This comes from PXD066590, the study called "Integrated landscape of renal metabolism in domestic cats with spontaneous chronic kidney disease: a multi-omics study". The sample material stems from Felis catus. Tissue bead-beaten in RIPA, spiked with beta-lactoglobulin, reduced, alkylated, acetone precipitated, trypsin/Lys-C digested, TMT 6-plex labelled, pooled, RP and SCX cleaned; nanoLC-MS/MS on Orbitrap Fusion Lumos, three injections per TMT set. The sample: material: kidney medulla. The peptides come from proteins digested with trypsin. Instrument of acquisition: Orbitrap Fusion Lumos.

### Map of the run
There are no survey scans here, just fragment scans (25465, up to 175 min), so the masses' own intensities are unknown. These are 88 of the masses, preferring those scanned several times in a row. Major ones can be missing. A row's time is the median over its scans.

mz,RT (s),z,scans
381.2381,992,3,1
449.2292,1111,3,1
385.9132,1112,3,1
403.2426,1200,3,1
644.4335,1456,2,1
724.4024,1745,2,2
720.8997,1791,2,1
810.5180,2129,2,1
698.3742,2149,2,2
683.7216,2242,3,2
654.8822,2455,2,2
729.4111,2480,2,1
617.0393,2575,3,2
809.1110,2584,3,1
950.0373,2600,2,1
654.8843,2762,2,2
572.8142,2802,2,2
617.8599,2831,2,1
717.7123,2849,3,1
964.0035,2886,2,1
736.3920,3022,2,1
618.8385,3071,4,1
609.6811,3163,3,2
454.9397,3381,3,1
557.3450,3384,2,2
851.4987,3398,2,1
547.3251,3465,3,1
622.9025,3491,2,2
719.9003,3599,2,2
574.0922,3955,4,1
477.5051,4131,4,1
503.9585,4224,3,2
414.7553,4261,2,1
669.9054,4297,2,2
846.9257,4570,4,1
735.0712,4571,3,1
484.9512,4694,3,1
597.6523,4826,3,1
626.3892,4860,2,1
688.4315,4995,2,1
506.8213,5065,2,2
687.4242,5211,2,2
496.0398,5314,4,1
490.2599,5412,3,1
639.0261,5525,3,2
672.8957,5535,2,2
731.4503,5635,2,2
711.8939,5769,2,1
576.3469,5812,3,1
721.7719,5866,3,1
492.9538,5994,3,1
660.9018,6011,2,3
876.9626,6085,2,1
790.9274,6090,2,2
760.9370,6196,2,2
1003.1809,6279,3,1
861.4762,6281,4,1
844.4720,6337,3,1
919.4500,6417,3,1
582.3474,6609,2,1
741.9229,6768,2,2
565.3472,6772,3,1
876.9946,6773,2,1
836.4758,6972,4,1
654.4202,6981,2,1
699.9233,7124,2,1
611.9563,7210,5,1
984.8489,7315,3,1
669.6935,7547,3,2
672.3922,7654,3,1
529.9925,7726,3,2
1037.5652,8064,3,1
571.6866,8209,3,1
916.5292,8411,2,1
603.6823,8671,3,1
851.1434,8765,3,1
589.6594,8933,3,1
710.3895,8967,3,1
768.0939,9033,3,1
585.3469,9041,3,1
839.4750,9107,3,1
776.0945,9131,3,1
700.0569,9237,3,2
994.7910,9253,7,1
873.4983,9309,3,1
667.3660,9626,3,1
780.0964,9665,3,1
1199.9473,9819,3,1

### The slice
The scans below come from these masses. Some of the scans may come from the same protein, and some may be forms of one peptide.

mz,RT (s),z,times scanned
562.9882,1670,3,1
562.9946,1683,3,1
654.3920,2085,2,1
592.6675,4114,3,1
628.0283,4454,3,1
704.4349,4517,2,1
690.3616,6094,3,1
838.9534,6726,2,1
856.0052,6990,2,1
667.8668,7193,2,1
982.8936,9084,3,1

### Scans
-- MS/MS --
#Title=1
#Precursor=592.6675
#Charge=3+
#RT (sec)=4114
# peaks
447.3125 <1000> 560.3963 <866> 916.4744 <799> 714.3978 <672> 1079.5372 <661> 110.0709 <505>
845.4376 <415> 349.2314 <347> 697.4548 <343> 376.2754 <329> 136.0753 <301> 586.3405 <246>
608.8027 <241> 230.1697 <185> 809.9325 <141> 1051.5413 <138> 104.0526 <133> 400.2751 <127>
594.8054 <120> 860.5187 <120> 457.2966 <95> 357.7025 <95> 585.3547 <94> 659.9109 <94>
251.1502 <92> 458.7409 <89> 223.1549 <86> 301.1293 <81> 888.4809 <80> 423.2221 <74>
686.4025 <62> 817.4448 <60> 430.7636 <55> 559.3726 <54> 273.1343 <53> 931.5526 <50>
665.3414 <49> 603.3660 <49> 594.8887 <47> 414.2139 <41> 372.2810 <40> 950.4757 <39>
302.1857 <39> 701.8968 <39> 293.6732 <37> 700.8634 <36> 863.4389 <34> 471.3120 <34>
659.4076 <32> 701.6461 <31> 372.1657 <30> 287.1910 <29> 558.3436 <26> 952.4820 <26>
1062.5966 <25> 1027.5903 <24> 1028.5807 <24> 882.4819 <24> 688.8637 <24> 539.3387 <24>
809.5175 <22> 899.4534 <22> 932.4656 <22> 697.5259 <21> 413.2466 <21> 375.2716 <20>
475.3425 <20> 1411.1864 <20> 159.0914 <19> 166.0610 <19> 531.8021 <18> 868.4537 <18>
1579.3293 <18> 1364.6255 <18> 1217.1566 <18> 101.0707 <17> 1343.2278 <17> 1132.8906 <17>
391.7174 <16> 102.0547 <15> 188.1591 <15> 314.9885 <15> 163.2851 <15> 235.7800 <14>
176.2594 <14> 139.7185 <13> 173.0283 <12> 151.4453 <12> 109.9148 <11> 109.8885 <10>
Interpretation: (tmt)-GIGEQMAYHLAK(tmt)
Posterior probability: 99%
Annotated peaks: y_2 at 447.3125, y_3 at 560.3963, b_7 at 916.4744, b_5 at 714.3978, b_8 at 1079.5372, imm(H) at 110.0709, b_6 at 845.4376, y_4++ at 349.2314, y_4 at 697.4548, y_1 at 376.2754, imm(Y) at 136.0753, b_4 at 586.3405, b_9++ at 608.8027, whole tag at 230.1697, a_8 at 1051.5413, imm(M) at 104.0526, b_2 at 400.2751, y_5 at 860.5187, b_3 at 457.2966, int. HL at 251.1502, int. HL-CO at 223.1549, int. YH at 301.1293, a_7 at 888.4809, a_5 at 686.4025, a_6 at 817.4448, y_5++ at 430.7636, int. YH-CO at 273.1343, y_6 at 931.5526, b_10++ at 665.3414, int. YHL at 414.2139, a_2 at 372.2810, b_11++ at 700.8634, int. AYH at 372.1657, b_1 at 287.1910, a_4 at 558.3436, y_7 at 1062.5966, y_10++ at 688.8637, b_7-NH3 at 899.4534, y_7++ at 531.8021, imm(Q) at 101.0707, imm(E) at 102.0547

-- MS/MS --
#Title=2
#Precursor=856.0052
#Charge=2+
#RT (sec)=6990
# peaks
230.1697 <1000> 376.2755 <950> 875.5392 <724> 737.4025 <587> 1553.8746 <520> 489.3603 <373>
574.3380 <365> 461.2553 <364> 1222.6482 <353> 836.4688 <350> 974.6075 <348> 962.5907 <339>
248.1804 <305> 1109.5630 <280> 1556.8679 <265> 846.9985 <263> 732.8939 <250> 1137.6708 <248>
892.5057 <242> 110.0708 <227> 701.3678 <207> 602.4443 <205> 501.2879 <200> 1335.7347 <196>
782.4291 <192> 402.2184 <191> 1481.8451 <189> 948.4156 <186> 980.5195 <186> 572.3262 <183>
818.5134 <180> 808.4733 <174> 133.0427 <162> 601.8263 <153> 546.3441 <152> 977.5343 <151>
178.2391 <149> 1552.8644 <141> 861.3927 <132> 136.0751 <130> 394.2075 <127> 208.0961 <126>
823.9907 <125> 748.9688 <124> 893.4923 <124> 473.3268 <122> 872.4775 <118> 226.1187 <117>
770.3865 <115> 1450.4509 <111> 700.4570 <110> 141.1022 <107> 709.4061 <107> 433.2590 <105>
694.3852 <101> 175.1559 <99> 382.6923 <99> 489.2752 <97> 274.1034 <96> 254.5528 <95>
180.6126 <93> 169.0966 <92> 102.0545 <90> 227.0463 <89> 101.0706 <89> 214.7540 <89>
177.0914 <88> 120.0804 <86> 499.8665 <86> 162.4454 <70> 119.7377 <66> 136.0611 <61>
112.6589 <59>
Interpretation: (tmt)-GSSLYVGSELLK(tmt)
Posterior probability: 99%
Annotated peaks: whole tag at 230.1697, y_1 at 376.2755, y_6 at 875.5392, b_5 at 737.4025, y_2 at 489.3603, b_4 at 574.3380, b_3 at 461.2553, b_10 at 1222.6482, b_6 at 836.4688, y_7 at 974.6075, b_9 at 1109.5630, precursor-H2O++ at 846.9985, y_8 at 1137.6708, y_3 at 602.4443, b_11 at 1335.7347, b_8 at 980.5195, y_5 at 818.5134, a_6 at 808.4733, a_4 at 546.3441, imm(Y) at 136.0751, b_7 at 893.4923, a_5 at 709.4061, a_3 at 433.2590, int. GSE at 274.1034, imm(E) at 102.0545

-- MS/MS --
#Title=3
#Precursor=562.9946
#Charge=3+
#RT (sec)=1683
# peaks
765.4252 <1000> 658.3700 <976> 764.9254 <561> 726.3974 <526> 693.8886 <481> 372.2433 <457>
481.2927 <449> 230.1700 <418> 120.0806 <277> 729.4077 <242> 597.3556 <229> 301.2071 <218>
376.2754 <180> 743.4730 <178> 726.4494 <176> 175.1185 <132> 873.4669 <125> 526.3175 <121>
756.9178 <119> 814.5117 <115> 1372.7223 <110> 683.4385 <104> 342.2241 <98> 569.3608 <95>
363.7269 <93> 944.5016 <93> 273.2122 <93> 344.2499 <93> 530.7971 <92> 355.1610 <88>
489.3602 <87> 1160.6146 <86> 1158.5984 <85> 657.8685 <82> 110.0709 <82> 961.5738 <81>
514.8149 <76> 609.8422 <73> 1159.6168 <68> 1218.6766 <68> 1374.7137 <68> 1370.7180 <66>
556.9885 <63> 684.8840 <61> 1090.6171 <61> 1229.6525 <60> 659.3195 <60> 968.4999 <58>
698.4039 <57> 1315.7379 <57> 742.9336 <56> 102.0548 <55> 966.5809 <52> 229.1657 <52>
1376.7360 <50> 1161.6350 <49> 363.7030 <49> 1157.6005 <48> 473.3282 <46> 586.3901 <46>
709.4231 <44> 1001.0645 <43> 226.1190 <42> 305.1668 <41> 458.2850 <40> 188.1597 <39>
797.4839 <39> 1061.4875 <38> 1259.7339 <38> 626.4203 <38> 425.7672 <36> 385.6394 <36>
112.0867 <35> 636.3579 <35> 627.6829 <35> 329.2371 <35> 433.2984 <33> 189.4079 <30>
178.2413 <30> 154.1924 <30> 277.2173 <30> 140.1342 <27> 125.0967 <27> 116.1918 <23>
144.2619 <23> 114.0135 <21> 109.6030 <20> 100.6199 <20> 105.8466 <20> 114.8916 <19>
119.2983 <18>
Interpretation: (tmt)-AAPGAEFAPNK(tmt)R
Posterior probability: 99%
Annotated peaks: y_10++ at 658.3700, b_6 at 726.3974, y_11++ at 693.8886, b_2 at 372.2433, y_6++ at 481.2927, whole tag at 230.1700, imm(F) at 120.0806, b_5 at 597.3556, b_1 at 301.2071, y_4 at 743.4730, y_4-NH3 at 726.4494, y_1 at 175.1185, b_7 at 873.4669, b_4 at 526.3175, y_5 at 814.5117, a_5 at 569.3608, y_4-NH3++ at 363.7269, b_8 at 944.5016, a_1 at 273.2122, a_2 at 344.2499, int. PGAE at 355.1610, y_6 at 961.5738, y_9++ at 609.8422, y_9 at 1218.6766, precursor-H2O+++ at 556.9885, y_11-H2O++ at 684.8840, y_7 at 1090.6171, a_6 at 698.4039, y_10 at 1315.7379, imm(E) at 102.0548, int. APG at 226.1190, y_5-NH3 at 797.4839, imm(R-NH3) at 112.0867

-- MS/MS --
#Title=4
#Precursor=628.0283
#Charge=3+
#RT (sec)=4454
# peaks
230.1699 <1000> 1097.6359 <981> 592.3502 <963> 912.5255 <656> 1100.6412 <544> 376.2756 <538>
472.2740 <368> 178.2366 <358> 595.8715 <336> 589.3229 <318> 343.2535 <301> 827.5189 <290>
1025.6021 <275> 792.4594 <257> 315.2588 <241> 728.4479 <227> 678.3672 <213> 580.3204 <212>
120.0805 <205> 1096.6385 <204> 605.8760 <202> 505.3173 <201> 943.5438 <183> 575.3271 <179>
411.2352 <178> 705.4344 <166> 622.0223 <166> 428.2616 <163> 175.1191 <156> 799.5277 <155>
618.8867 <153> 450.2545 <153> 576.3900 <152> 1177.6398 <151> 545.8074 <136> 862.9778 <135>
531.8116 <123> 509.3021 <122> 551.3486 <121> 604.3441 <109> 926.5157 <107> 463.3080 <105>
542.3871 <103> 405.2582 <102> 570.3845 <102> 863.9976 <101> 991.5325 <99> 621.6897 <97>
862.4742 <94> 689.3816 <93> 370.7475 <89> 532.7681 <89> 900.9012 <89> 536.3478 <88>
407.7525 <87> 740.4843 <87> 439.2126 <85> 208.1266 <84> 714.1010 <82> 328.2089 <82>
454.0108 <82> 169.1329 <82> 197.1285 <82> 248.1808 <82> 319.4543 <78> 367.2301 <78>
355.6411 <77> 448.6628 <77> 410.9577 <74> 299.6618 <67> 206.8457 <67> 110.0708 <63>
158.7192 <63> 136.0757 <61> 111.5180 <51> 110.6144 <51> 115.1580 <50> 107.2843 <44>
Interpretation: (tmt)-RLVSEEFSISEK(tmt)
Posterior probability: 99%
Annotated peaks: whole tag at 230.1699, y_3 at 592.3502, y_1 at 376.2756, b_6++ at 472.2740, b_8++ at 589.3229, y_5 at 792.4594, b_8-H2O++ at 580.3204, imm(F) at 120.0805, y_2 at 505.3173, b_6 at 943.5438, y_3-NH3 at 575.3271, y_4 at 705.4344, precursor-H2O+++ at 622.0223, b_8 at 1177.6398, b_7++ at 545.8074, b_6-NH3 at 926.5157, b_10++ at 689.3816, b_5++ at 407.7525

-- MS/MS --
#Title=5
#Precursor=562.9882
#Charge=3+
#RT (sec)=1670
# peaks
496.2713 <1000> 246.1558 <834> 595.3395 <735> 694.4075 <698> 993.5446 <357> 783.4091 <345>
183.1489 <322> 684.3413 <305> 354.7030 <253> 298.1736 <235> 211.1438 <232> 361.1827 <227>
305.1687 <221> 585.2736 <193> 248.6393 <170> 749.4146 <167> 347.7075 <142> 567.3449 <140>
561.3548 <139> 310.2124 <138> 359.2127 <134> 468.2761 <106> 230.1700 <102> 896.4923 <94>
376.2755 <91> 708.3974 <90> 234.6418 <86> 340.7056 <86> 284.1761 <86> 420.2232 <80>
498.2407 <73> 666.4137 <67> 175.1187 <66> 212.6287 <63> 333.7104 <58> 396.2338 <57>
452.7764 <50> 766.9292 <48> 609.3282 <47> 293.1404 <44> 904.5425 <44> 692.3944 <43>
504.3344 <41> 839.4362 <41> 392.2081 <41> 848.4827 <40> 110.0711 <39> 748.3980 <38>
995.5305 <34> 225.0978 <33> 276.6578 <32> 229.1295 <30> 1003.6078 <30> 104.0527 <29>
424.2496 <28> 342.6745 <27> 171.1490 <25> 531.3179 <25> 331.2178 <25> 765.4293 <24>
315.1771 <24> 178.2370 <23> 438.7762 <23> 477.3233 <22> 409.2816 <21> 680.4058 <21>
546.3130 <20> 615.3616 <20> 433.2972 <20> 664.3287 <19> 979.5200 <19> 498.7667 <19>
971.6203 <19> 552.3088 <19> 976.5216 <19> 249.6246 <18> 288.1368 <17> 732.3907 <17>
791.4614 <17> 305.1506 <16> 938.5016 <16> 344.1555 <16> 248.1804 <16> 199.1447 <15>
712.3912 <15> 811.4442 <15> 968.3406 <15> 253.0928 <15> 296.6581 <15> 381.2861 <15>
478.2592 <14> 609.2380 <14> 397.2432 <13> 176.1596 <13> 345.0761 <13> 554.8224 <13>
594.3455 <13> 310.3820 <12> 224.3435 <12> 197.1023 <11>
Interpretation: no reliable match

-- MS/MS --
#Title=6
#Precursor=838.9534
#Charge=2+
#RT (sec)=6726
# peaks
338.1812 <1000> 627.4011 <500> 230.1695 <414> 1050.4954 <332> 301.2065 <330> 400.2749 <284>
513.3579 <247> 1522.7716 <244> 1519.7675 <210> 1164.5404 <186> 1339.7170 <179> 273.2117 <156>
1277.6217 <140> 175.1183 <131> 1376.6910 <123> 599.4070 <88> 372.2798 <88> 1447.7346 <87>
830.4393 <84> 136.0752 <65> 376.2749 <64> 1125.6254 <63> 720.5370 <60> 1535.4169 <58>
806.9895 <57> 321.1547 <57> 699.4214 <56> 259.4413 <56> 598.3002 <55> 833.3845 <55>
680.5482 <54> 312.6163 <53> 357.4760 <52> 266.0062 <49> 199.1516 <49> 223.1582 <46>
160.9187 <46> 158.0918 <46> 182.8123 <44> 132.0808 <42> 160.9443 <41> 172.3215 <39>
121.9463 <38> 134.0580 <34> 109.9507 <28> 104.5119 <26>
Interpretation: (tmt)-AVLNPLC(cam)QVDYR
Posterior probability: 99%
Annotated peaks: y_2 at 338.1812, b_4 at 627.4011, whole tag at 230.1695, y_8 at 1050.4954, b_1 at 301.2065, b_2 at 400.2749, b_3 at 513.3579, y_9 at 1164.5404, b_10 at 1339.7170, a_1 at 273.2117, y_10 at 1277.6217, y_1 at 175.1183, y_11 at 1376.6910, a_4 at 599.4070, a_2 at 372.2798, precursor-NH3++ at 830.4393, imm(Y) at 136.0752, b_8 at 1125.6254, y_2-NH3 at 321.1547, int. PLC(cam)QV at 598.3002, y_1-NH3 at 158.0918

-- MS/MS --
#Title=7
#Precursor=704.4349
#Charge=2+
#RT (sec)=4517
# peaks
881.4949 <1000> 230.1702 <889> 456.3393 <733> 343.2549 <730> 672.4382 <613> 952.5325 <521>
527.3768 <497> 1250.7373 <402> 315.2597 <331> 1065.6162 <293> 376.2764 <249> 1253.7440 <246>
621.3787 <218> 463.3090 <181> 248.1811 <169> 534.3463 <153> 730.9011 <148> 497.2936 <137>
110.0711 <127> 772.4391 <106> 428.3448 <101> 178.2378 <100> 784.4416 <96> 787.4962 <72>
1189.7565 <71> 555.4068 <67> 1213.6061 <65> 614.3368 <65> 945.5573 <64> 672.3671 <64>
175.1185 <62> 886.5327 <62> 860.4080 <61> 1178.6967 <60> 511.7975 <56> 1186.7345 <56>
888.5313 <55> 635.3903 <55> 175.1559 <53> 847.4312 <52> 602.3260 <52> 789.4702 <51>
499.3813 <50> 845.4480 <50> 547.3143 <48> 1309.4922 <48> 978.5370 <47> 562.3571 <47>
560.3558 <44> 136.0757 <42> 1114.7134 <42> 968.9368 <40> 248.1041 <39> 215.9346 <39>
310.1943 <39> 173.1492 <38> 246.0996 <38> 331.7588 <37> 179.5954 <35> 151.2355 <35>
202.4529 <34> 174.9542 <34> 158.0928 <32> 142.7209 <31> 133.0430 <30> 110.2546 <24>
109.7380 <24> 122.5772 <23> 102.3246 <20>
Interpretation: (tmt)-LIAPYSASK(tmt)
Posterior probability: 99%
Annotated peaks: y_6 at 881.4949, whole tag at 230.1702, b_2 at 456.3393, b_1 at 343.2549, y_7 at 952.5325, b_3 at 527.3768, a_1 at 315.2597, y_8 at 1065.6162, y_1 at 376.2764, y_4 at 621.3787, y_2 at 463.3090, y_3 at 534.3463, a_2 at 428.3448, y_5 at 784.4416, b_5 at 787.4962, b_7 at 945.5573, a_3 at 499.3813, imm(Y) at 136.0757

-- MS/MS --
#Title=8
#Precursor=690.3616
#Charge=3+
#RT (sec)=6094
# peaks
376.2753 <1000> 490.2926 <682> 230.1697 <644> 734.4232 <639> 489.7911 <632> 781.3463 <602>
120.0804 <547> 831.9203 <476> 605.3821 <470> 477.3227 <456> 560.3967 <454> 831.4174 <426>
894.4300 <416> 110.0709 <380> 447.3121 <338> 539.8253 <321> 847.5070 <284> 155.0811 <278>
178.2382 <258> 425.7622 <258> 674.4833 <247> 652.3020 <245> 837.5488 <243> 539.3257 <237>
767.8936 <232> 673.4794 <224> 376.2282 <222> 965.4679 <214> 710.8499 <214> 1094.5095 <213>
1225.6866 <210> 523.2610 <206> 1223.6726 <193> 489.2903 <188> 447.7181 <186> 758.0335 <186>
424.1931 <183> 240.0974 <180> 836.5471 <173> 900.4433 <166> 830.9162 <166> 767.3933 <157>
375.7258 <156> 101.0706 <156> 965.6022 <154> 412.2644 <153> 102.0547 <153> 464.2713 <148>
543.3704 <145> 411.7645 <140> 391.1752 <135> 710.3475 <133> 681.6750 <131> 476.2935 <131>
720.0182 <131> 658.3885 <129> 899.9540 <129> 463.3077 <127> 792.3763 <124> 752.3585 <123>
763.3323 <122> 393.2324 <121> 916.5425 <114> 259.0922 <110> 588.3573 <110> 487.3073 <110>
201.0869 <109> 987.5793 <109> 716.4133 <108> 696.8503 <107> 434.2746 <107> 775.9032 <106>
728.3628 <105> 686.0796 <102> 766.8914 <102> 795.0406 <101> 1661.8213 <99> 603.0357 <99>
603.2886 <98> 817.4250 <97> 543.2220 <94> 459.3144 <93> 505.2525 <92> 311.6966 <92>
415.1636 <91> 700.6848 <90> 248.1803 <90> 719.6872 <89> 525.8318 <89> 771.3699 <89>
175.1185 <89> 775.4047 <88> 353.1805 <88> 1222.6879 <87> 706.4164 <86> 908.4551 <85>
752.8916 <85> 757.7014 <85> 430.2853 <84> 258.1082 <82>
Interpretation: HSQAVEELAEQLEQTK(tmt)
Posterior probability: 99%
Annotated peaks: y_1 at 376.2753, whole tag at 230.1697, y_4 at 734.4232, b_7 at 781.3463, y_3 at 605.3821, y_2 at 477.3227, b_8 at 894.4300, imm(H) at 110.0709, y_5 at 847.5070, b_6 at 652.3020, b_9 at 965.4679, b_10 at 1094.5095, b_5 at 523.2610, b_8++ at 447.7181, b_4 at 424.1931, imm(Q) at 101.0706, imm(E) at 102.0547, b_7++ at 391.1752, b_7-H2O at 763.3323, y_3-NH3 at 588.3573, y_4-H2O at 716.4133, y_2-H2O at 459.3144, b_5-H2O at 505.2525

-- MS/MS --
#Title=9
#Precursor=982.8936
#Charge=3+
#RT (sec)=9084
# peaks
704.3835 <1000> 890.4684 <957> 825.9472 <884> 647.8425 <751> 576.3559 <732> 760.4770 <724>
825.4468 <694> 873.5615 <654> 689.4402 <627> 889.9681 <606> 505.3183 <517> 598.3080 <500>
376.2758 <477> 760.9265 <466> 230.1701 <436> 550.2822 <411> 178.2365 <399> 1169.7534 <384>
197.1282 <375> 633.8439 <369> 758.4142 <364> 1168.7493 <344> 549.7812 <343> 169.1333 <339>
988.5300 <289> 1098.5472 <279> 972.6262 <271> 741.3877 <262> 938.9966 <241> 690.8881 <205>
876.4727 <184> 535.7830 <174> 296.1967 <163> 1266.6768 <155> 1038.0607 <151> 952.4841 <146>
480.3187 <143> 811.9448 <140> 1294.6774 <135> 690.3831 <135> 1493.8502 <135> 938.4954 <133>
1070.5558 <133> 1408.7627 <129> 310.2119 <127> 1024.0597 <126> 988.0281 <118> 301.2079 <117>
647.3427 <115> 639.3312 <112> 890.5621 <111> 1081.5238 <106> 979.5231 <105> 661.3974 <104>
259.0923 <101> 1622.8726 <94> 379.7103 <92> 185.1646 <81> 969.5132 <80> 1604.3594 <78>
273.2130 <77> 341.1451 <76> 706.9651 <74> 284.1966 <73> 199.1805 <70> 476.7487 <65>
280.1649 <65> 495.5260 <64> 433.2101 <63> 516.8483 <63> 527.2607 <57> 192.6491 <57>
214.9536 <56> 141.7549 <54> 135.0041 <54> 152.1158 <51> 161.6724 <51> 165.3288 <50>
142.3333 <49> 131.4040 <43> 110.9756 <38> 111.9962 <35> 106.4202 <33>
Interpretation: (tmt)-AWRDPNEPVLLEEPVVLALAEK(tmt)
Posterior probability: 99%
Annotated peaks: b_10++ at 704.3835, b_13++ 13C at 890.4684, b_12++ 13C at 825.9472, b_9++ at 647.8425, y_3 at 576.3559, y_5 at 760.4770, b_12++ at 825.4468, y_6 at 873.5615, y_4 at 689.4402, b_13++ at 889.9681, y_2 at 505.3183, b_8++ at 598.3080, y_1 at 376.2758, b_11++ at 760.9265, whole tag at 230.1701, b_7++ 13C at 550.2822, y_9 13C at 1169.7534, int. PV at 197.1282, b_4 at 758.4142, y_9 at 1168.7493, b_7++ at 549.7812, int. PV-CO at 169.1333, b_7 at 1098.5472, y_7 at 972.6262, b_4-NH3 at 741.3877, b_14++ 13C at 938.9966, int. PVV at 296.1967, a_9 at 1266.6768, b_6-NH3 at 952.4841, int. PVVLA at 480.3187, b_9 at 1294.6774, b_14++ at 938.4954, a_7 at 1070.5558, int. PVL at 310.2119, b_15++ at 988.0281, b_1 at 301.2079, b_9-NH3++ at 639.3312, b_7-NH3 at 1081.5238, b_15-NH3++ at 979.5231, int. EE at 259.0923, b_4++ at 379.7103, b_6 at 969.5132, a_1 at 273.2130, int. PNE at 341.1451, int. VLA at 284.1966, b_6-NH3++ at 476.7487, y_3-NH3++ at 280.1649

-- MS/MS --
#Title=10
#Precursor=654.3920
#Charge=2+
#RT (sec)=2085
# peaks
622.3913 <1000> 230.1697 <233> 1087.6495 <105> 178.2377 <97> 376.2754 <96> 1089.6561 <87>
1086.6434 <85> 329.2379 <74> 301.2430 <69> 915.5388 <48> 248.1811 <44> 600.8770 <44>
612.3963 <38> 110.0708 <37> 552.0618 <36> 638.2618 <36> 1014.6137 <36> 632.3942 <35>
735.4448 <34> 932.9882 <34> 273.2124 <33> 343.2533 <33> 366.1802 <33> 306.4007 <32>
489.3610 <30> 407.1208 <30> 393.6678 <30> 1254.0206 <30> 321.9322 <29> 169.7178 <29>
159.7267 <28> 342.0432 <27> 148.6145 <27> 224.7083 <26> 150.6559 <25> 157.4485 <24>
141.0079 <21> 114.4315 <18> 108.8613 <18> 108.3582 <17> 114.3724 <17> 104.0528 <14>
Interpretation: no confident match

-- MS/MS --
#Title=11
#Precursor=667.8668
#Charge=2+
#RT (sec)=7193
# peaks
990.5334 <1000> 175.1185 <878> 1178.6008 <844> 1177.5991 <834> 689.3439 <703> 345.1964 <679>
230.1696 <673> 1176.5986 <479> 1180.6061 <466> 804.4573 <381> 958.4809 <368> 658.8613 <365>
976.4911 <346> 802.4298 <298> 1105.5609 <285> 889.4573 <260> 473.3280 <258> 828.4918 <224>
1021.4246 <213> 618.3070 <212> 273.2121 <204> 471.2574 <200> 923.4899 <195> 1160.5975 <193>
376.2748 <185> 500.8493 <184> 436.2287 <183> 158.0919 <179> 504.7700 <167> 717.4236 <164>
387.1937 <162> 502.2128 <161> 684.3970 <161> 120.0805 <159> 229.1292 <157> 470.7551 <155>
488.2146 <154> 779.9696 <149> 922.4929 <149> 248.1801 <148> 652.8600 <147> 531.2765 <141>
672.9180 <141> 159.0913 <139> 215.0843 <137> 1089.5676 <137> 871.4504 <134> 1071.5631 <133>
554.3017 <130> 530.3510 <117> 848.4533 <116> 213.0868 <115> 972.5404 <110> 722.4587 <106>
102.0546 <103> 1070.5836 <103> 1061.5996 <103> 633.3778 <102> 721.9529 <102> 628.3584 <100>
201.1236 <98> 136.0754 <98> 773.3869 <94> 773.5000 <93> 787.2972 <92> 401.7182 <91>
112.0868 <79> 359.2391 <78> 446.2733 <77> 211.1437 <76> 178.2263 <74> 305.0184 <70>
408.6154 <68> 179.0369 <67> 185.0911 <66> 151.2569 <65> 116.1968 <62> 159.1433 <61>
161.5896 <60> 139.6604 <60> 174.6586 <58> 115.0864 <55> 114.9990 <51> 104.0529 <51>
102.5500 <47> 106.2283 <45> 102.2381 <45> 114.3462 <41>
Interpretation: (tmt)-DWSALSSLAR
Posterior probability: 99%
Annotated peaks: y_9 at 990.5334, y_1 at 175.1185, b_4 at 689.3439, b_1 at 345.1964, whole tag at 230.1696, y_8 at 804.4573, b_7-H2O at 958.4809, precursor-H2O++ at 658.8613, b_7 at 976.4911, b_5 at 802.4298, b_6 at 889.4573, b_3 at 618.3070, y_1-NH3 at 158.0919, y_7 at 717.4236, y_2-NH3 at 229.1292, b_2 at 531.2765, imm(W) at 159.0913, b_8 at 1089.5676, b_6-H2O at 871.4504, b_8-H2O at 1071.5631, int. LS at 201.1236, imm(R-NH3) at 112.0868, y_3 at 359.2391, y_4 at 446.2733

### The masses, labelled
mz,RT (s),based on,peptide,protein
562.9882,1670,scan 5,unknown,-
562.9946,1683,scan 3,(tmt)-AAPGAEFAPNK(tmt)R,NONO
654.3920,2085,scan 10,unknown,-
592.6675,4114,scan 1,(tmt)-GIGEQMAYHLAK(tmt),HSD11B1
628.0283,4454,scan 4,(tmt)-RLVSEEFSISEK(tmt),LAD1
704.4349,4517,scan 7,(tmt)-LIAPYSASK(tmt),HSD11B1
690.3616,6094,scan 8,HSQAVEELAEQLEQTK(tmt),MYH9
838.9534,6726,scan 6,(tmt)-AVLNPLC(cam)QVDYR,SEC23A
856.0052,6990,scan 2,(tmt)-GSSLYVGSELLK(tmt),UBA7
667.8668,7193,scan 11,(tmt)-DWSALSSLAR,LAD1
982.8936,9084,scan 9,(tmt)-AWRDPNEPVLLEEPVVLALAEK(tmt),AKR1A1

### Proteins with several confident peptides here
- Scans 1 and 7: 2 peptides of 11-beta-hydroxysteroid dehydrogenase 1 (HSD11B1, A0ABI7W8E6). These scans cover residues 45-56 and 179-187 of its 292 residues.
- Scans 4 and 11: 2 peptides of Ladinin 1 (LAD1, A0ABI7W7V4). These scans cover residues 7-16 and 189-200 of its 636 residues.